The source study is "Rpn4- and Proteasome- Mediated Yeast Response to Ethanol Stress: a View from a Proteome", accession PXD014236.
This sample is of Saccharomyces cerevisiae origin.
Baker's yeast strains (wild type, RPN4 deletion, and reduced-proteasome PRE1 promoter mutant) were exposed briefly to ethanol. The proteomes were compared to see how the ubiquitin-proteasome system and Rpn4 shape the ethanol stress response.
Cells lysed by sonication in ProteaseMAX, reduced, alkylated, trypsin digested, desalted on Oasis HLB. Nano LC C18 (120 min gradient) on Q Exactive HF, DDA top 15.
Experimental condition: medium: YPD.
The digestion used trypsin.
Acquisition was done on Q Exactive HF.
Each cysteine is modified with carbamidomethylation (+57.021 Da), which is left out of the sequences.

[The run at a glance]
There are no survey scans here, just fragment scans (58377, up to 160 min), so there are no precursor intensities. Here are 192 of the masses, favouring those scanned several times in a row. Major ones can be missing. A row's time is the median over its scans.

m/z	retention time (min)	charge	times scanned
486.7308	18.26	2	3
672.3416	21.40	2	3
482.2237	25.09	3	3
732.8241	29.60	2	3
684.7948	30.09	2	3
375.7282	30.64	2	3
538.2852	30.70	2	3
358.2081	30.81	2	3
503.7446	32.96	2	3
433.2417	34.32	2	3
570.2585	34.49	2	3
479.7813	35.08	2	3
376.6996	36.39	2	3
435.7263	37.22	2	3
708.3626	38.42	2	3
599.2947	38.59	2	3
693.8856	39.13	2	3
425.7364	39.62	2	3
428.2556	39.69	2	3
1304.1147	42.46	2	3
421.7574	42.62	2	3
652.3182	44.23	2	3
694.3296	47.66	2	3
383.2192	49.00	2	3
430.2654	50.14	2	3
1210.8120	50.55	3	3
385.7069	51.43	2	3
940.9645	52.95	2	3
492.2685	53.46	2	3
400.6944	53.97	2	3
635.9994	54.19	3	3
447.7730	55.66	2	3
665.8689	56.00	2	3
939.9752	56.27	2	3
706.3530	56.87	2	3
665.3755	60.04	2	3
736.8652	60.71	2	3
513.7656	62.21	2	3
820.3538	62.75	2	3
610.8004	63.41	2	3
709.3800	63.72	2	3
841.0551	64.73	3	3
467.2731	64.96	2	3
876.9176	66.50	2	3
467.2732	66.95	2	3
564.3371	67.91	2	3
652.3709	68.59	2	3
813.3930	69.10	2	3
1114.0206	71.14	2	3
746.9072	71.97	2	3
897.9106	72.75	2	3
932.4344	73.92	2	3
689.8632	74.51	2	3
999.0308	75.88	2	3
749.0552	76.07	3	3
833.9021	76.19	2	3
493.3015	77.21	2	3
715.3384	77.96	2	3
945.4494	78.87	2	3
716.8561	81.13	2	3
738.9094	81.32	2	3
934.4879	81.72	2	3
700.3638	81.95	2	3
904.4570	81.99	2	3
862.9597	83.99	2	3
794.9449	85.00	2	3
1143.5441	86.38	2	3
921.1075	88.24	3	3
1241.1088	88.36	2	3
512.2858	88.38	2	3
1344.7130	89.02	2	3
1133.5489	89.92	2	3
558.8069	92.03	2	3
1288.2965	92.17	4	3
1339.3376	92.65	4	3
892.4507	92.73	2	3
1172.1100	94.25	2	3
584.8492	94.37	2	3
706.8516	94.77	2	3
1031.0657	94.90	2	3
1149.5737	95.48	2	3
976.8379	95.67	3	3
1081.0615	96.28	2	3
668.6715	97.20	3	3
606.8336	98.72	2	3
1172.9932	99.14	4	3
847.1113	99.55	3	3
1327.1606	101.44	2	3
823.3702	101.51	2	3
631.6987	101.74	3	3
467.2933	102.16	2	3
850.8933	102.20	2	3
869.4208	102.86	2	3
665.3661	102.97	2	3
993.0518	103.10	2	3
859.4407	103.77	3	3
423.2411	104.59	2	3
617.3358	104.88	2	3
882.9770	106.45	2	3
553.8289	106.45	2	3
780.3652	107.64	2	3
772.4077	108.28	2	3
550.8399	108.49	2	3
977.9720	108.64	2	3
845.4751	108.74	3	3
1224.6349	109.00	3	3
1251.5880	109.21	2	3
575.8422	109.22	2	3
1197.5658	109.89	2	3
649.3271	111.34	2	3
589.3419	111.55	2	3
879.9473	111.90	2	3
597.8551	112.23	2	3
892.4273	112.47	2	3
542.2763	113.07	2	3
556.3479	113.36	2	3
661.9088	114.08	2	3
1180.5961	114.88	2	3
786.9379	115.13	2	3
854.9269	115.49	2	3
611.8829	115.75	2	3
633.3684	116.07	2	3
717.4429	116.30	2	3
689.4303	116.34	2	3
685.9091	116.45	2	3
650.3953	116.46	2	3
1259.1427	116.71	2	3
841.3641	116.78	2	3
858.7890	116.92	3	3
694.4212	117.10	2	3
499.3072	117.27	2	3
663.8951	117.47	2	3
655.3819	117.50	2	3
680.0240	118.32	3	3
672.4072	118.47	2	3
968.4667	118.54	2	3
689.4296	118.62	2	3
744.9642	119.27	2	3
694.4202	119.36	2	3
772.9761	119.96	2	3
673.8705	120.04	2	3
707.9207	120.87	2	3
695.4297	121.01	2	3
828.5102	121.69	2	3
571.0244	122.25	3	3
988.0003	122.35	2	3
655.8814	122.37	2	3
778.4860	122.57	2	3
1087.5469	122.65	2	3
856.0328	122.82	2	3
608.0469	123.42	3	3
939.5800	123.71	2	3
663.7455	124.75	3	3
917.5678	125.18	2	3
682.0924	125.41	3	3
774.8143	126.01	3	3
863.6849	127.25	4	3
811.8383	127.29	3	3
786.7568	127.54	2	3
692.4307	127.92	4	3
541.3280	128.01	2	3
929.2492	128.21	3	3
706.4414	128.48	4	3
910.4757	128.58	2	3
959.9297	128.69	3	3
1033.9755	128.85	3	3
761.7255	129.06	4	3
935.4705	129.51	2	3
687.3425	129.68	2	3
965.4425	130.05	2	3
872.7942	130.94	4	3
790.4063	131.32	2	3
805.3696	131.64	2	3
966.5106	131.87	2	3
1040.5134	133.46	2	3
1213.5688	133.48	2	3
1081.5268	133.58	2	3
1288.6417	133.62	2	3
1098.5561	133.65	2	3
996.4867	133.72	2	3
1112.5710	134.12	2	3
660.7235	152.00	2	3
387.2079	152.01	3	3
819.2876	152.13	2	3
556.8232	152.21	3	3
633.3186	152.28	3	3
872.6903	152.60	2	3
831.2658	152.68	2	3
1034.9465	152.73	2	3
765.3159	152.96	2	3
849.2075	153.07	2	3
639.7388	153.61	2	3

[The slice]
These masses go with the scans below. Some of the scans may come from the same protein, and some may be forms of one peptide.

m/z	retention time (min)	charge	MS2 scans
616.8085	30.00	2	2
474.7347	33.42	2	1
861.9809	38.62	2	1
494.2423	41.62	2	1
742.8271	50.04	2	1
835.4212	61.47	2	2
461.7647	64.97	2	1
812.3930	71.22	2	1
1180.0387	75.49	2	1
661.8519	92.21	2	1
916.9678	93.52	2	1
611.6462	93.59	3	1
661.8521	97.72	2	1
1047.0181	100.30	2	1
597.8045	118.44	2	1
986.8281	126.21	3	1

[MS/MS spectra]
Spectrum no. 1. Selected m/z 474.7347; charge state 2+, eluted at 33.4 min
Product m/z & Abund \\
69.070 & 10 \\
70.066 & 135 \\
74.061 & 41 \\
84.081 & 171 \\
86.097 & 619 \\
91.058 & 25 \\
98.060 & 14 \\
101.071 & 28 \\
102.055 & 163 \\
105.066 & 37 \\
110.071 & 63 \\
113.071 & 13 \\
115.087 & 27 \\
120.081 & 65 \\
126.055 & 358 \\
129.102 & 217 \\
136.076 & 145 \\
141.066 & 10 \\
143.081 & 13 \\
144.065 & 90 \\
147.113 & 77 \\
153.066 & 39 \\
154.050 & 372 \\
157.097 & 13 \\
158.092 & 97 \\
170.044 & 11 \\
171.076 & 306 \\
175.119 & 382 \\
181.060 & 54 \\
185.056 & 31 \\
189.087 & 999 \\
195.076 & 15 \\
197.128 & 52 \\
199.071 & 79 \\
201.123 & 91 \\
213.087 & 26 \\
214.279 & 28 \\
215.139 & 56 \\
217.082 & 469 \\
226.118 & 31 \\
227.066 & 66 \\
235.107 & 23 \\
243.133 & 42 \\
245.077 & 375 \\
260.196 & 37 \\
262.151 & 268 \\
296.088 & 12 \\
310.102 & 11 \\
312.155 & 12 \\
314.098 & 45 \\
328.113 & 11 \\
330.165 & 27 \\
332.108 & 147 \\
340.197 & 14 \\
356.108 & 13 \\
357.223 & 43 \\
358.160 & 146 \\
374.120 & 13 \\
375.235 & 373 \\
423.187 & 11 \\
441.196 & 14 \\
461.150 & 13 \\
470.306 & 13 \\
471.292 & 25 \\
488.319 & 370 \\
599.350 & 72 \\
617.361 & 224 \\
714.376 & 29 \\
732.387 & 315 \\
Top hit: SEDEIISR
ID confidence: secure, 99%
Other contenders: none close
Interpreted peaks: 175.12 = y1 | 262.15 = y2 | 375.24 = y3 | 488.32 = y4 | 617.36 = y5 | 732.39 = y6 | 217.08 = b2 | 332.11 = b3 | 461.15 = b4 | 158.09 = y1-NH3 | 357.22 = y3-H2O | 470.31 = y4-H2O | 471.29 = y4-NH3 | 599.35 = y5-H2O | 714.38 = y6-H2O | 199.07 = b2-H2O | 314.10 = b3-H2O | 189.09 = a2 | 201.12 = internal IS | 215.14 = internal EI-CO | 227.07 = internal ED-H2O | 243.13 = internal EI | 245.08 = internal ED | 356.11 = internal EDE-H2O | 358.16 = internal DEI | 374.12 = internal EDE | 86.10 = immonium L/I | 102.06 = immonium E

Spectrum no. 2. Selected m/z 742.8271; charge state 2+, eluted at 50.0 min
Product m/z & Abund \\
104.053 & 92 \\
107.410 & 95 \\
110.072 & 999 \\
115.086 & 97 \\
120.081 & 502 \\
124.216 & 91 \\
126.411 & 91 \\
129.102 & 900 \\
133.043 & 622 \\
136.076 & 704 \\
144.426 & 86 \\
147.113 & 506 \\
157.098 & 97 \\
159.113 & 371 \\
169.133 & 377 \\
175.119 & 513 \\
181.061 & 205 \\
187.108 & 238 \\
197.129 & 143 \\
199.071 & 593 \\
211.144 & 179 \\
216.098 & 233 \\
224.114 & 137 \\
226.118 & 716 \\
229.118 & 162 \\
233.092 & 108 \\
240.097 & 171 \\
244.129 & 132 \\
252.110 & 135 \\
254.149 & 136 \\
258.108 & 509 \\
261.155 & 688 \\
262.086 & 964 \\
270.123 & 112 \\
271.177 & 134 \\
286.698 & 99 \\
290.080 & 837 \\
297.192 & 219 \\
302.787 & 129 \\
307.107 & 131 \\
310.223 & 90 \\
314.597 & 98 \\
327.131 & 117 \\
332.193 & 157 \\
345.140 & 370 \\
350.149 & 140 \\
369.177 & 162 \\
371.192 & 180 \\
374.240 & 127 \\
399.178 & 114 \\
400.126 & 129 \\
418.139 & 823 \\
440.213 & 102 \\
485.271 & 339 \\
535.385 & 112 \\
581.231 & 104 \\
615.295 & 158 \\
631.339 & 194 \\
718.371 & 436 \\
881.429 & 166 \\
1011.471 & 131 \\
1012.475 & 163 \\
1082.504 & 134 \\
Top hit: CEQWYSEQLNK
ID confidence: secure, 99%
Other contenders: none close
Interpreted peaks: 147.11 = y1 | 261.16 = y2 | 374.24 = y3 | 631.34 = y5 | 718.37 = y6 | 881.43 = y7 | 290.08 = b2 | 418.14 = b3 | 129.10 = y1-H2O | 244.13 = y2-NH3 | 485.27 = y4-NH3 | 400.13 = b3-H2O | 133.04 = a1 | 262.09 = a2 | 327.13 = internal SEQ-H2O | 345.14 = internal SEQ | 371.19 = internal EQL | 136.08 = immonium Y

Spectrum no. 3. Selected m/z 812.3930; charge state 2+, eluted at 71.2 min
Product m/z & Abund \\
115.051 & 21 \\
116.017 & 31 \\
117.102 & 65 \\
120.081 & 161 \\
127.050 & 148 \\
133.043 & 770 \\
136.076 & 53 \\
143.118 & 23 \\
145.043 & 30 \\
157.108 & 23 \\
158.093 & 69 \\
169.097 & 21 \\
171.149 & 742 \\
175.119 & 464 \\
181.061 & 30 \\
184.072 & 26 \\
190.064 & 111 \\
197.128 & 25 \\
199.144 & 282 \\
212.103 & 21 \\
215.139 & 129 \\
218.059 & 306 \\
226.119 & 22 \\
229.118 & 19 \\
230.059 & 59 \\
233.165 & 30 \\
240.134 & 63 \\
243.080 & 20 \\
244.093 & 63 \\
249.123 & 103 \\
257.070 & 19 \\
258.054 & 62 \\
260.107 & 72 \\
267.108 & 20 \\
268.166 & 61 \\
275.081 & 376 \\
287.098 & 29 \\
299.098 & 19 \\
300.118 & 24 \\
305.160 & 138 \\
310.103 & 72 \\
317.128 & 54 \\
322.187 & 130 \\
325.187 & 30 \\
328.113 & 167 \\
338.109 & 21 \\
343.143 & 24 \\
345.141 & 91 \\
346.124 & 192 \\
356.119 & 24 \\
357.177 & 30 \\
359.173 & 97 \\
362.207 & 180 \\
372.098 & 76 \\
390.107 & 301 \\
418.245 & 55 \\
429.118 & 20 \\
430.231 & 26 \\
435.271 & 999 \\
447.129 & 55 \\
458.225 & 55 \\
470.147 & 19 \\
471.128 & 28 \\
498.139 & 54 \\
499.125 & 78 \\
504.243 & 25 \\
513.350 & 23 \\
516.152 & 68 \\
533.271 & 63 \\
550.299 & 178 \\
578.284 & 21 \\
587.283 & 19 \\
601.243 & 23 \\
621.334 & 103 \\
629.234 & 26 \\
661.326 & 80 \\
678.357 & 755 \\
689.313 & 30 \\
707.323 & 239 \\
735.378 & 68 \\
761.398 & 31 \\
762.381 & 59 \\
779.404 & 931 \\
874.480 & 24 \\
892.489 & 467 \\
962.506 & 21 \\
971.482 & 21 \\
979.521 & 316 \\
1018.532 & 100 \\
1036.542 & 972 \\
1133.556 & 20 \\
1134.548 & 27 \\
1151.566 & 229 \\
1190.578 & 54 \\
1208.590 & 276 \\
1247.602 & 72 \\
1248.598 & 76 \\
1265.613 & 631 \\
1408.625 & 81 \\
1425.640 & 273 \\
Top hit: VVCGGDGSLTGADLFR
ID confidence: secure, 99%
Other contenders: none close
Interpreted peaks: 175.12 = y1 | 322.19 = y2 | 435.27 = y3 | 550.30 = y4 | 621.33 = y5 | 678.36 = y6 | 779.40 = y7 | 892.49 = y8 | 979.52 = y9 | 1036.54 = y10 | 1151.57 = y11 | 1208.59 = y12 | 1265.61 = y13 | 1425.64 = y14 | 199.14 = b2 | 359.17 = b3 | 157.11 = y1-H2O | 158.09 = y1-NH3 | 305.16 = y2-NH3 | 418.25 = y3-NH3 | 533.27 = y4-NH3 | 661.33 = y6-NH3 | 761.40 = y7-H2O | 762.38 = y7-NH3 | 874.48 = y8-H2O | 1018.53 = y10-H2O | 1133.56 = y11-H2O | 1134.55 = y11-NH3 | 1190.58 = y12-H2O | 1247.60 = y13-H2O | 1408.63 = y14-NH3 | 171.15 = a2 | 115.05 = internal GG | 190.06 = internal CG-CO | 197.13 = internal LT-H2O | 215.14 = internal LT | 218.06 = internal CG | 229.12 = internal DL | 244.09 = internal GAD | 260.11 = internal VC | 275.08 = internal CGG | 287.10 = internal GGDG | 317.13 = internal VCG | 345.14 = internal TGAD | 357.18 = internal GADL | 390.11 = internal CGGD | 120.08 = immonium F | 133.04 = immonium C(cam) | 1248.60 = y13-H2O 13C

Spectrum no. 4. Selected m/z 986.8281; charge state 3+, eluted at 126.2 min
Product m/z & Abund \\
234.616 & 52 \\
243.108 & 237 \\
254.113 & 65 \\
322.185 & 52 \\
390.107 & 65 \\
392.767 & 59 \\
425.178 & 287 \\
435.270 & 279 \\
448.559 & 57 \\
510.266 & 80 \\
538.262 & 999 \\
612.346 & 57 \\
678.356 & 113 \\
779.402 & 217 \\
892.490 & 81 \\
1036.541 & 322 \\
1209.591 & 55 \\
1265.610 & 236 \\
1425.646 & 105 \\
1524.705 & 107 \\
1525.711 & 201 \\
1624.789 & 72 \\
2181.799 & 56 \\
Compared with scan 3, this peptide measures about 1334.69 Da heavier. Shared peaks include that scan's y2, y3, y6, y7, y8, y13 and y14.
Top hit: [Gln->pyro-Glu]-QAAGNLISQGIDALVVCGGDGSLTGADLFR
ID confidence: probable, 90%
Other contenders: none close
Interpreted peaks: 322.19 = y2 | 435.27 = y3 | 678.36 = y6 | 779.40 = y7 | 892.49 = y8 | 1265.61 = y13 | 1425.65 = y14 | 1524.71 = y15 | 254.11 = b3 | 425.18 = b5 | 538.26 = b6 | 1036.54 = b11 | 510.27 = y10-NH3^2 | 243.11 = internal AGN | 390.11 = internal CGGD

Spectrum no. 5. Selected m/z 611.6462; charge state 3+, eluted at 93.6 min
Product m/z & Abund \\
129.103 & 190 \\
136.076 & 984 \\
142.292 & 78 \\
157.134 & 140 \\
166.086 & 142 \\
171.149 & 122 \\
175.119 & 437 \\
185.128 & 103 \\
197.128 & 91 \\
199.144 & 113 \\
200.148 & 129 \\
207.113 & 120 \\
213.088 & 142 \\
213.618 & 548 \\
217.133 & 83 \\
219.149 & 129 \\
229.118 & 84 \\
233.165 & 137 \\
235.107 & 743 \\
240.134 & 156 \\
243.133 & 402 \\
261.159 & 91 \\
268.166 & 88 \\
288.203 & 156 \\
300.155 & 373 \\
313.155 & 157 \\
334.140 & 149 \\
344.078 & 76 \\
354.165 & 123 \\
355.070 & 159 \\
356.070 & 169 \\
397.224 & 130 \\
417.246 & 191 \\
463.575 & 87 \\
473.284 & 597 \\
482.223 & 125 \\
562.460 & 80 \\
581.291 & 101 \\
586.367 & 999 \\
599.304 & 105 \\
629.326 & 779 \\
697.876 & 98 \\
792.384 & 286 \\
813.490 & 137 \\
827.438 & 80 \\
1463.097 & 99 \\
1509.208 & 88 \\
Top hit: QELEVLESIYPDELR
ID confidence: probable, 90%
Other contenders: none close
Interpreted peaks: 175.12 = y1 | 288.20 = y2 | 417.25 = y3 | 629.33 = y5 | 792.38 = y6 | 599.30 = b5 | 354.17 = b3-NH3 | 482.22 = b4-H2O | 581.29 = b5-H2O | 136.08 = immonium Y

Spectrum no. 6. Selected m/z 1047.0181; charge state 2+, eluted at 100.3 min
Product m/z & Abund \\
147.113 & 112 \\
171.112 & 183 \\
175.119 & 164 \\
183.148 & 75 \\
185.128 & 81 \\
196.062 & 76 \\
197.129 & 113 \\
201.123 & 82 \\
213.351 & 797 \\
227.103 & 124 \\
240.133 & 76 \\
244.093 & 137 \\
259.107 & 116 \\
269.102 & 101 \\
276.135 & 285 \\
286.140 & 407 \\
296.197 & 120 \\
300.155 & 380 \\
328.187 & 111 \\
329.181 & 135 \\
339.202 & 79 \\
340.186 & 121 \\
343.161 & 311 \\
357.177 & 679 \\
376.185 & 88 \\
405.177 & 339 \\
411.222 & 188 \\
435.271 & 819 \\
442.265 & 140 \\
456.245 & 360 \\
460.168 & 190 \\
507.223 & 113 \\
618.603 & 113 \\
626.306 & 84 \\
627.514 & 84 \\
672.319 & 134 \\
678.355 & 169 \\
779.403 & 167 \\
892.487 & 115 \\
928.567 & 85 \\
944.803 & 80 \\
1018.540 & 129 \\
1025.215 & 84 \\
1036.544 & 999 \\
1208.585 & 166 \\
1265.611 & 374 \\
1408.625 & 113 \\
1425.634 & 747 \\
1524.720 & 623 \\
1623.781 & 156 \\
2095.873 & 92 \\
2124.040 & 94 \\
Compared with scan 3, this peptide measures about 469.25 Da heavier. The peaks in common include that scan's y3, y6, y7, y8, y10, y12, y13 and y14.
Top hit: GIDALVVCGGDGSLTGADLFR
ID confidence: secure, 99%
Other contenders: none close
Interpreted peaks: 175.12 = y1 | 435.27 = y3 | 678.36 = y6 | 779.40 = y7 | 892.49 = y8 | 1036.54 = y10 | 1208.59 = y12 | 1265.61 = y13 | 1425.63 = y14 | 1524.72 = y15 | 1623.78 = y16 | 171.11 = b2 | 286.14 = b3 | 357.18 = b4 | 1408.63 = y14-NH3 | 329.18 = a4 | 185.13 = internal AL | 201.12 = internal SL | 244.09 = internal GAD | 300.16 = internal IDA | 376.19 = internal DLF

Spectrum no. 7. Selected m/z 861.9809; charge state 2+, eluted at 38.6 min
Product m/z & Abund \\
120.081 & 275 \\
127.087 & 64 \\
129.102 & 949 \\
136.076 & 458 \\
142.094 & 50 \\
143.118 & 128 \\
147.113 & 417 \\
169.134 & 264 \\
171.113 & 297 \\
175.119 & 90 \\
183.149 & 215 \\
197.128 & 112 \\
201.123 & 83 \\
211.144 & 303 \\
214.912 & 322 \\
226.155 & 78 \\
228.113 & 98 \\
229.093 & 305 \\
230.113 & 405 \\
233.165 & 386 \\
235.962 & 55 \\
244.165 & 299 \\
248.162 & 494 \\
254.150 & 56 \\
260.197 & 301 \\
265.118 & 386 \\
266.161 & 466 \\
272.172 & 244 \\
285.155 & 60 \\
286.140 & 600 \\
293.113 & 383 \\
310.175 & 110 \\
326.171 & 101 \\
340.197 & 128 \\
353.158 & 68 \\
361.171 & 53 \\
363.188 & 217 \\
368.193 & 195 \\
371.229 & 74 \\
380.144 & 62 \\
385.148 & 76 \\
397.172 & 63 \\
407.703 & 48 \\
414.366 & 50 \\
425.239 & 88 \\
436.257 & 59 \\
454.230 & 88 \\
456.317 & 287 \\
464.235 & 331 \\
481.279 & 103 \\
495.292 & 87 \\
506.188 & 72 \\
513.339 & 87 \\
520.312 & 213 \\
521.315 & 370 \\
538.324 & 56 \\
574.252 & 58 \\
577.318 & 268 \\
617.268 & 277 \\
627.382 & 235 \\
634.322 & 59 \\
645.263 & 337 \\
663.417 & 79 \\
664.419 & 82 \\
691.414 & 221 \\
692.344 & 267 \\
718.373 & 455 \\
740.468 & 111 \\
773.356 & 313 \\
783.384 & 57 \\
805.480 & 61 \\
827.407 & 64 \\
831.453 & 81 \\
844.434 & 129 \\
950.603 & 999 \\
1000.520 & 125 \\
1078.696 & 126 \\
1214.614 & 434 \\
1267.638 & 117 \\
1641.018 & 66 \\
Top hit: YESQHKPLLGGGPVIK
ID confidence: secure, 99%
Other contenders: none close
Interpreted peaks: 147.11 = y1 | 260.20 = y2 | 456.32 = y4 | 513.34 = y5 | 627.38 = y7 | 740.47 = y8 | 950.60 = y10 | 1078.70 = y11 | 293.11 = b2 | 380.14 = b3 | 645.26 = b5 | 773.36 = b6 | 1267.64 = b12 | 634.32 = b12^2 | 129.10 = y1-H2O | 265.12 = a2 | 617.27 = a5 | 254.15 = internal GPV | 285.16 = internal LGGG | 353.16 = internal SQH | 495.29 = internal PLLGGG | 136.08 = immonium Y

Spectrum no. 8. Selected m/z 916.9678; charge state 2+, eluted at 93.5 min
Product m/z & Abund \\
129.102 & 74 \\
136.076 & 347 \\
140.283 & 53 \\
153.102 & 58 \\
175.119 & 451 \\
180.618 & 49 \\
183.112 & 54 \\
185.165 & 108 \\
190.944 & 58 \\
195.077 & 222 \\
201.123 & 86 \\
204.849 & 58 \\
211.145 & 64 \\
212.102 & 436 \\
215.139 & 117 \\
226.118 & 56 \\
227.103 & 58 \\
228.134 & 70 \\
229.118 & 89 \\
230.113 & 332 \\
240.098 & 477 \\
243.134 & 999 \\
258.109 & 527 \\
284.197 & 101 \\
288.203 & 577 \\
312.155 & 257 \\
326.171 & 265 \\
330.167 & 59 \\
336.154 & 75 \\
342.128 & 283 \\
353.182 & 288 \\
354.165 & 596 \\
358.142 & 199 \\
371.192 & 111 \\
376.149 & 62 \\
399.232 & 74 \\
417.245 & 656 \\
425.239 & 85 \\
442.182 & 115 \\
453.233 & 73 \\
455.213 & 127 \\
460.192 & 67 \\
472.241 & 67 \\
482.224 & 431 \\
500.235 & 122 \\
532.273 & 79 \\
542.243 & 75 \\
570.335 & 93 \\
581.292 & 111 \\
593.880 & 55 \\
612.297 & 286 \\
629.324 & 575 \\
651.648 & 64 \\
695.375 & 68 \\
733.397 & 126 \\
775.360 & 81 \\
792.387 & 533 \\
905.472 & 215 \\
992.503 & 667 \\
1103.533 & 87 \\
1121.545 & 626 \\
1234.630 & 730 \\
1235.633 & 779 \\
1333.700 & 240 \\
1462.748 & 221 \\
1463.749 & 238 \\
The same neutral mass as scan 5, at another charge and at about the same time. Recurring here: scan 5's y1, y2, y3, y5 and y6.
Top hit: QELEVLESIYPDELR
ID confidence: secure, 99%
Other contenders: none close
Interpreted peaks: 175.12 = y1 | 288.20 = y2 | 417.25 = y3 | 532.27 = y4 | 629.32 = y5 | 792.39 = y6 | 905.47 = y7 | 992.50 = y8 | 1121.55 = y9 | 1234.63 = y10 | 1333.70 = y11 | 1462.75 = y12 | 258.11 = b2 | 371.19 = b3 | 500.24 = b4 | 399.23 = y3-H2O | 612.30 = y5-NH3 | 775.36 = y6-NH3 | 1103.53 = y9-H2O | 240.10 = b2-H2O | 353.18 = b3-H2O | 354.17 = b3-NH3 | 482.22 = b4-H2O | 581.29 = b5-H2O | 230.11 = a2 | 472.24 = a4 | 183.11 = internal SI-H2O | 201.12 = internal SI | 215.14 = internal EL-CO | 229.12 = internal EV | 243.13 = internal EL | 312.16 = internal LES-H2O | 330.17 = internal LES | 342.13 = internal PDE | 376.15 = internal YPD | 455.21 = internal PDEL | 136.08 = immonium Y | 1235.63 = y10 13C | 1463.75 = y12 13C

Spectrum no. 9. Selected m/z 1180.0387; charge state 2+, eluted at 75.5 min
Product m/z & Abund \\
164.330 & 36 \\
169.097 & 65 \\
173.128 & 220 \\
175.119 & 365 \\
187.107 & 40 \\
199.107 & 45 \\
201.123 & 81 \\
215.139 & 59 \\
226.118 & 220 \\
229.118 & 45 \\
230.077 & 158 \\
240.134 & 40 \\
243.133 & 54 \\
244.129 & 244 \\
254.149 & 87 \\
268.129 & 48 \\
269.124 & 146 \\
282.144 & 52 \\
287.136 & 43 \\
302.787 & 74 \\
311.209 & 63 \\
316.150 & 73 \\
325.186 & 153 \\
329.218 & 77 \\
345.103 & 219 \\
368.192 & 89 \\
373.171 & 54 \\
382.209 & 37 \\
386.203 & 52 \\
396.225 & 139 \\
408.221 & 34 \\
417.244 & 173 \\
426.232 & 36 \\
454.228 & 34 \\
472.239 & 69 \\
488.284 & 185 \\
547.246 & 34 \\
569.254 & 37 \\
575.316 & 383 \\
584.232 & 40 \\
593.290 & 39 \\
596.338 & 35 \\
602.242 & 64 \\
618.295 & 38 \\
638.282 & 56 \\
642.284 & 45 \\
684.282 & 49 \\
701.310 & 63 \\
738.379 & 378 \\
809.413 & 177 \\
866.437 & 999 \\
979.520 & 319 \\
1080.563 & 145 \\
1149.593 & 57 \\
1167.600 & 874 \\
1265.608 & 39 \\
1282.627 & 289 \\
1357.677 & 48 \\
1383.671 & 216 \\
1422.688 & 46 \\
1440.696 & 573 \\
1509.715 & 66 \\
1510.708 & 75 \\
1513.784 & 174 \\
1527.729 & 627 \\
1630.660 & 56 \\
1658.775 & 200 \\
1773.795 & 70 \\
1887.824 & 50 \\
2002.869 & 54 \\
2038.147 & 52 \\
Top hit: VGSIDNDMSGTDSTIGAYSALER
ID confidence: secure, 98%
Other contenders: none close
Interpreted peaks: 175.12 = y1 | 417.24 = y3 | 488.28 = y4 | 575.32 = y5 | 738.38 = y6 | 809.41 = y7 | 866.44 = y8 | 979.52 = y9 | 1080.56 = y10 | 1167.60 = y11 | 1282.63 = y12 | 1383.67 = y13 | 1440.70 = y14 | 1527.73 = y15 | 1658.78 = y16 | 1773.80 = y17 | 1887.82 = y18 | 2002.87 = y19 | 244.13 = b3 | 472.24 = b5 | 701.31 = b7 | 287.14 = y2-NH3 | 1149.59 = y11-H2O | 1265.61 = y12-NH3 | 1422.69 = y14-H2O | 1509.72 = y15-H2O | 1510.71 = y15-NH3 | 226.12 = b3-H2O | 454.23 = b5-H2O | 569.25 = b6-NH3 | 684.28 = b7-NH3 | 173.13 = internal SI-CO | 201.12 = internal SI | 215.14 = internal TI | 229.12 = internal ID | 230.08 = internal DN | 243.13 = internal LE | 316.15 = internal SID | 345.10 = internal DND | 373.17 = internal GSID

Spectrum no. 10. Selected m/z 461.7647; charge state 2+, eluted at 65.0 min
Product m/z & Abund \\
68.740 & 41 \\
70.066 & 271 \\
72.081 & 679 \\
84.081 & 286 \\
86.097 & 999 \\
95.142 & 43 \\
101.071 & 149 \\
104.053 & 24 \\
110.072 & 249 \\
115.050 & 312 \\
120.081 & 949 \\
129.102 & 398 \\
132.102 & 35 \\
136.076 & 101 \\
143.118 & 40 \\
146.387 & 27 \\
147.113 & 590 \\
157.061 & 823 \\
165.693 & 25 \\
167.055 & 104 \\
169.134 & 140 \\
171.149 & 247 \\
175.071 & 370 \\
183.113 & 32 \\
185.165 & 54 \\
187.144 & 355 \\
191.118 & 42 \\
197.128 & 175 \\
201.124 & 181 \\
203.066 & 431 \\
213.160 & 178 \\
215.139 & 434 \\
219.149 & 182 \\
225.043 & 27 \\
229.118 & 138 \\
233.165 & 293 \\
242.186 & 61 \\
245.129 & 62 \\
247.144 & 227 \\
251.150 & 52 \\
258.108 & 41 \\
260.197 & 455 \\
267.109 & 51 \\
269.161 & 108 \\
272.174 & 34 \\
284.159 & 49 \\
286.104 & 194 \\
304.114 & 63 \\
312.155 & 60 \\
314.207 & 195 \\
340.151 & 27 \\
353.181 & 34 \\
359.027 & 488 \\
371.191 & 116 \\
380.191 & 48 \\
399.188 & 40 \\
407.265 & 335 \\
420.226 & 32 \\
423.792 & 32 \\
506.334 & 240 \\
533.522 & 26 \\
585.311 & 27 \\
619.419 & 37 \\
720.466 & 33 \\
Top hit: SDTLVFLK
ID confidence: secure, 99%
Other contenders: none close
Interpreted peaks: 147.11 = y1 | 260.20 = y2 | 407.27 = y3 | 506.33 = y4 | 619.42 = y5 | 720.47 = y6 | 203.07 = b2 | 304.11 = b3 | 129.10 = y1-H2O | 242.19 = y2-H2O | 286.10 = b3-H2O | 399.19 = b4-H2O | 175.07 = a2 | 185.17 = internal LV-CO | 187.14 = internal TL-CO | 197.13 = internal TL-H2O | 213.16 = internal LV | 215.14 = internal TL | 219.15 = internal VF-CO | 247.14 = internal VF | 314.21 = internal TLV | 72.08 = immonium V | 84.08 = immonium K-NH3 | 86.10 = immonium L/I | 120.08 = immonium F

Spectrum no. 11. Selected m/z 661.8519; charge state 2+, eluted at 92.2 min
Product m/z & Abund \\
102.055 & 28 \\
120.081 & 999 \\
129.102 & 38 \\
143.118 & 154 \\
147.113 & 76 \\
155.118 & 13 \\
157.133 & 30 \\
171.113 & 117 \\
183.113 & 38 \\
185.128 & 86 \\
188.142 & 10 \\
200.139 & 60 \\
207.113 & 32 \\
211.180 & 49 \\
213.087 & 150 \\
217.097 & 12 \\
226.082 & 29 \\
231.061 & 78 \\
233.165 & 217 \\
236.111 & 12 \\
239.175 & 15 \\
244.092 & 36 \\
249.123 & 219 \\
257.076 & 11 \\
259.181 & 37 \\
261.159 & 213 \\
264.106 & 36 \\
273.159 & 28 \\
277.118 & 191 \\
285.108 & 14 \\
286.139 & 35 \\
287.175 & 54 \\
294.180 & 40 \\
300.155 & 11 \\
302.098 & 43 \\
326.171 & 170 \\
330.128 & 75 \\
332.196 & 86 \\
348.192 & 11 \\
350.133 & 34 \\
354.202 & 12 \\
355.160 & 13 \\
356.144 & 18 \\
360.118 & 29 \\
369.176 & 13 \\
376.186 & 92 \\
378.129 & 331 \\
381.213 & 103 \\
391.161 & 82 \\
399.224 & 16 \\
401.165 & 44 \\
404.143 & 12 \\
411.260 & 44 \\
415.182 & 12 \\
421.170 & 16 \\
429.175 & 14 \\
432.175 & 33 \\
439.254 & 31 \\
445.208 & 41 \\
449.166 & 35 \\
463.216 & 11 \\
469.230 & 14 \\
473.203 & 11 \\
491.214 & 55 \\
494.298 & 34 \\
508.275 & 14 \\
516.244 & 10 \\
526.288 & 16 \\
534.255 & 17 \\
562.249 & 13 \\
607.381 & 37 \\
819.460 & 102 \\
Top hit: FENLPDLISFK
ID confidence: secure, 99%
Other contenders: none close
Interpreted peaks: 147.11 = y1 | 294.18 = y2 | 381.21 = y3 | 494.30 = y4 | 607.38 = y5 | 819.46 = y7 | 277.12 = b2 | 391.16 = b3 | 129.10 = y1-H2O | 249.12 = a2 | 326.17 = internal LPD | 348.19 = internal ISF | 439.25 = internal LPDL | 526.29 = internal PDLIS | 102.06 = immonium E | 120.08 = immonium F

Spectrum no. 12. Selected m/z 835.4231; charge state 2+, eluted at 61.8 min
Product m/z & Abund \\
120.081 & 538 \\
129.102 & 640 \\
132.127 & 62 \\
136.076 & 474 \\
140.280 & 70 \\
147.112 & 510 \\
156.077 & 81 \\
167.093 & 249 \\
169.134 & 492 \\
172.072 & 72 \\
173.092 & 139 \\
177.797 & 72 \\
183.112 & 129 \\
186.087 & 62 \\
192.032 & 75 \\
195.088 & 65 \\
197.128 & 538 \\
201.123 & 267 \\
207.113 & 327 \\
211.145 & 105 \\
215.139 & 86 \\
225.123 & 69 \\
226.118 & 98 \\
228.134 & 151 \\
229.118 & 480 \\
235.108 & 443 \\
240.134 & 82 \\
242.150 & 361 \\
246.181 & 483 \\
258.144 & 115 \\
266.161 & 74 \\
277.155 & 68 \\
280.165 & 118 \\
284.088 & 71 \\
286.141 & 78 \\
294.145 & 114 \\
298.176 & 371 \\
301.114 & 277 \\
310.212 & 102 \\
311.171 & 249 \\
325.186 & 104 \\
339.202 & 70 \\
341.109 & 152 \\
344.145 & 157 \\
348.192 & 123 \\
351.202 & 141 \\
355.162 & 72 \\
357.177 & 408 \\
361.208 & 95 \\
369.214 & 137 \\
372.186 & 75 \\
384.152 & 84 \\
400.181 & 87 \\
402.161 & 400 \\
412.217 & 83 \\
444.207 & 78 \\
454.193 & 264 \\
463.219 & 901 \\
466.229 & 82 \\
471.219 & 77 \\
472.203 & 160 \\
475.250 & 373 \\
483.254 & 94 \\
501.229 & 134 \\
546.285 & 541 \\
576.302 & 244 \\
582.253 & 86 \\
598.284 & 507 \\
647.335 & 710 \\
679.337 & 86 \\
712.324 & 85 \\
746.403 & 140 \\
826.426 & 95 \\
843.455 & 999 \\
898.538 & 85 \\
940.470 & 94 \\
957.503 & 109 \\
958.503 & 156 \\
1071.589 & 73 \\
Top hit: GALDDQLNPVTANDVK
ID confidence: secure, 99%
Other contenders: none close
Interpreted peaks: 147.11 = y1 | 246.18 = y2 | 361.21 = y3 | 475.25 = y4 | 546.29 = y5 | 647.34 = y6 | 746.40 = y7 | 843.46 = y8 | 957.50 = y9 | 242.15 = b3 | 357.18 = b4 | 472.20 = b5 | 129.10 = y1-H2O | 940.47 = y9-NH3 | 454.19 = b5-H2O | 582.25 = b6-H2O | 444.21 = a5 | 280.17 = internal PVT-H2O | 298.18 = internal PVT | 301.11 = internal AND | 311.17 = internal NPV | 325.19 = internal LNP | 344.15 = internal LDD | 369.21 = internal PVTA | 400.18 = internal ANDV | 402.16 = internal TAND | 412.22 = internal NPVT | 471.22 = internal DQLN | 483.25 = internal PVTAN | 598.28 = internal PVTAND

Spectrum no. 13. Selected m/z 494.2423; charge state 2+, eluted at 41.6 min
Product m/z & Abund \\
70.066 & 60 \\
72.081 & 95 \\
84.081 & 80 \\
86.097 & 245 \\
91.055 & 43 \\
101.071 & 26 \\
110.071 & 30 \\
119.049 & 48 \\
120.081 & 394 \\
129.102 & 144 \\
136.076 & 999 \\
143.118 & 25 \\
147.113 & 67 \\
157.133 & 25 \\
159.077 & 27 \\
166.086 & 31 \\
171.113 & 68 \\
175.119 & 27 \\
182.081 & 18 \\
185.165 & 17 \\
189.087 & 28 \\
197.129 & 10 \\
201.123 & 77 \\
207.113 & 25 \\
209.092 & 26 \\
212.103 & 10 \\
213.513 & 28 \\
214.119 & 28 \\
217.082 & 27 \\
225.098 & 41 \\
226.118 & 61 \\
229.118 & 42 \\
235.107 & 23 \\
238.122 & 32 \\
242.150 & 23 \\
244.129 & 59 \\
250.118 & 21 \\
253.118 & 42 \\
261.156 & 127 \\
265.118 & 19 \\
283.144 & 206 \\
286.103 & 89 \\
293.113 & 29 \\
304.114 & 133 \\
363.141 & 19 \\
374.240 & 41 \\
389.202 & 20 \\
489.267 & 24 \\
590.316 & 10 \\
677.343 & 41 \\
Top hit: YFSTDLNK
ID confidence: probable, 95%
Other contenders: none close
Interpreted peaks: 147.11 = y1 | 261.16 = y2 | 374.24 = y3 | 489.27 = y4 | 590.32 = y5 | 677.34 = y6 | 129.10 = y1-H2O | 244.13 = y2-NH3 | 283.14 = a2 | 189.09 = internal ST | 201.12 = internal DL-CO | 207.11 = internal FS-CO | 217.08 = internal TD | 229.12 = internal DL | 235.11 = internal FS | 286.10 = internal STD-H2O | 304.11 = internal STD | 84.08 = immonium K-NH3 | 86.10 = immonium L/I | 120.08 = immonium F | 136.08 = immonium Y

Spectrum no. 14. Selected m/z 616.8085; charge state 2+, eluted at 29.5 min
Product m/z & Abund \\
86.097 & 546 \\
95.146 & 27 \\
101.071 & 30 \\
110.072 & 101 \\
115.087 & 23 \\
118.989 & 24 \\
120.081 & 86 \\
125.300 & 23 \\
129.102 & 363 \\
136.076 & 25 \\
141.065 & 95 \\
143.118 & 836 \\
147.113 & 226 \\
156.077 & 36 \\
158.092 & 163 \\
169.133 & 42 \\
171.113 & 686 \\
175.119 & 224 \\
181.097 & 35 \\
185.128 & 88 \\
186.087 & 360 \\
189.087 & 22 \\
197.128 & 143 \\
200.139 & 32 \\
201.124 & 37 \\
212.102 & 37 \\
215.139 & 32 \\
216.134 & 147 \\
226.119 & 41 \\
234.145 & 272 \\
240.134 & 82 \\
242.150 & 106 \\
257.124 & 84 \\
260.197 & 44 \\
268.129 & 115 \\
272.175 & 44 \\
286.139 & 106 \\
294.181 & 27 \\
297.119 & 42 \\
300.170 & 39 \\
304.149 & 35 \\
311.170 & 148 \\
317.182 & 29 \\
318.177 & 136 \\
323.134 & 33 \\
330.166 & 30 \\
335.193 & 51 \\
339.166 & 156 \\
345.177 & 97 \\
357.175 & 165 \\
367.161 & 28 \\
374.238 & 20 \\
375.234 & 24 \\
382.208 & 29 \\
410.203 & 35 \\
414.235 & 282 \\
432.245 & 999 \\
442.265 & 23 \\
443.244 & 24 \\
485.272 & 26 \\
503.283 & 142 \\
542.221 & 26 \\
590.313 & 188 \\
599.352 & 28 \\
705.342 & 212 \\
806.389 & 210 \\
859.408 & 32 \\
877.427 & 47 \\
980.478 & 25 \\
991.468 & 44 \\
Top hit: GLANATDSAPTSK
ID confidence: secure, 99%
Other contenders: none close
Interpreted peaks: 147.11 = y1 | 234.15 = y2 | 335.19 = y3 | 432.25 = y4 | 503.28 = y5 | 590.31 = y6 | 705.34 = y7 | 806.39 = y8 | 877.43 = y9 | 991.47 = y10 | 171.11 = b2 | 242.15 = b3 | 129.10 = y1-H2O | 216.13 = y2-H2O | 317.18 = y3-H2O | 414.24 = y4-H2O | 485.27 = y5-H2O | 859.41 = y9-H2O | 339.17 = b4-NH3 | 410.20 = b5-NH3 | 143.12 = a2 | 158.09 = internal AN-CO | 185.13 = internal LA | 186.09 = internal AN | 189.09 = internal TS | 257.12 = internal ANA | 268.13 = internal PTS-H2O | 286.14 = internal PTS | 357.18 = internal SAPT | 86.10 = immonium L/I

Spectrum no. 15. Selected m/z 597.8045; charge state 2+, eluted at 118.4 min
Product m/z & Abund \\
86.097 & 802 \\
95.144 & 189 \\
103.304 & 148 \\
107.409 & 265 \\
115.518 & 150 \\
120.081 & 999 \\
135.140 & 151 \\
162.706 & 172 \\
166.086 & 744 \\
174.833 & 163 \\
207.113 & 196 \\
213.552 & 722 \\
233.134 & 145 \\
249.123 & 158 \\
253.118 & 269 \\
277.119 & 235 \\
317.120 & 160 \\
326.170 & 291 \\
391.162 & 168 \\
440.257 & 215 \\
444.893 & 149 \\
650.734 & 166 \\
Against scan 11, the neutral mass is about 128.09 Da lighter. The peaks in common include scan 11's b2 and b3. Moved by the same mass: that scan's y2 to 166.09 (y1 here), y3 to 253.12 (y2 here).
Top hit: FENLPDLISF
ID confidence: favoured, 65%
Other contenders: none close
Interpreted peaks: 166.09 = y1 | 253.12 = y2 | 277.12 = b2 | 391.16 = b3 | 249.12 = a2 | 326.17 = internal LPD | 86.10 = immonium L/I | 120.08 = immonium F

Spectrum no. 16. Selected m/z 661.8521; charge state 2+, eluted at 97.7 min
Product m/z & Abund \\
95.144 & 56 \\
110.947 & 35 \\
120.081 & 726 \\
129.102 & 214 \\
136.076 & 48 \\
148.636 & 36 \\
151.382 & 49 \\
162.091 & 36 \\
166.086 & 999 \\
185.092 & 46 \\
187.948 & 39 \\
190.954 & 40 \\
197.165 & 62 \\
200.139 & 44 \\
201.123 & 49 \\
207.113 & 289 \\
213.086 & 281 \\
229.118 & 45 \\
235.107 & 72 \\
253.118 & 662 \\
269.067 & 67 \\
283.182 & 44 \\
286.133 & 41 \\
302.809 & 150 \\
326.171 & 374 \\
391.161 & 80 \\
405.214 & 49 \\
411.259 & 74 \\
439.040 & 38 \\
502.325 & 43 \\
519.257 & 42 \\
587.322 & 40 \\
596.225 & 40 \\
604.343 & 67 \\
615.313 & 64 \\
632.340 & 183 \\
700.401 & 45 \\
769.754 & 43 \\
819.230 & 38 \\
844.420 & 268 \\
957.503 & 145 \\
Top hit: KFENLPDLISF
ID confidence: secure, 99%
Other contenders: none close
Interpreted peaks: 166.09 = y1 | 253.12 = y2 | 405.21 = b3 | 519.26 = b4 | 632.34 = b5 | 844.42 = b7 | 957.50 = b8 | 235.11 = y2-H2O | 615.31 = b5-NH3 | 604.34 = a5 | 185.09 = internal PD-CO | 201.12 = internal IS | 213.09 = internal PD | 229.12 = internal DL | 326.17 = internal LPD | 391.16 = internal FEN | 120.08 = immonium F

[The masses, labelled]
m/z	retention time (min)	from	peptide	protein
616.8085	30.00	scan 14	GLANATDSAPTSK	PFK1
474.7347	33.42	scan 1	SEDEIISR	PFK1
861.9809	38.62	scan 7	YESQHKPLLGGGPVIK	APE4
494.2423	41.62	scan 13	YFSTDLNK	PFK1
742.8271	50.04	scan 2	CEQWYSEQLNK	GIR2
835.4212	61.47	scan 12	GALDDQLNPVTANDVK	PFK1
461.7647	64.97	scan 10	SDTLVFLK	PFK1
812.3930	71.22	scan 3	VVCGGDGSLTGADLFR	PFK1
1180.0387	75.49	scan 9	VGSIDNDMSGTDSTIGAYSALER	PFK1
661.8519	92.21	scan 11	FENLPDLISFK	GIR2
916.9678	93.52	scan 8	QELEVLESIYPDELR	GIR2
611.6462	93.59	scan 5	QELEVLESIYPDELR	GIR2
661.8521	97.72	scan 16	KFENLPDLISF	GIR2
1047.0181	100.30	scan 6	GIDALVVCGGDGSLTGADLFR	PFK1
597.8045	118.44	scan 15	FENLPDLISF (uncertain)	GIR2, if the peptide is right
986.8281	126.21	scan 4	[Gln->pyro-Glu]-QAAGNLISQGIDALVVCGGDGSLTGADLFR	PFK1

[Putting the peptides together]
- Scans 1, 3, 4, 6, 9, 10, 12, 13 and 14: 9 peptides of ATP-dependent 6-phosphofructokinase subunit alpha (PFK1, P16861). These scans cover residues 121-128, 141-148, 159-171, 179-186, 290-319, 352-374 and 456-471 of its 987 residues.
- Scans 2, 5, 8, 11 and 16: 4 peptides of Protein GIR2 (GIR2, Q03768). These scans cover residues 9-23, 109-120 and 156-166 of its 265 residues. Scan 15 may belong here too.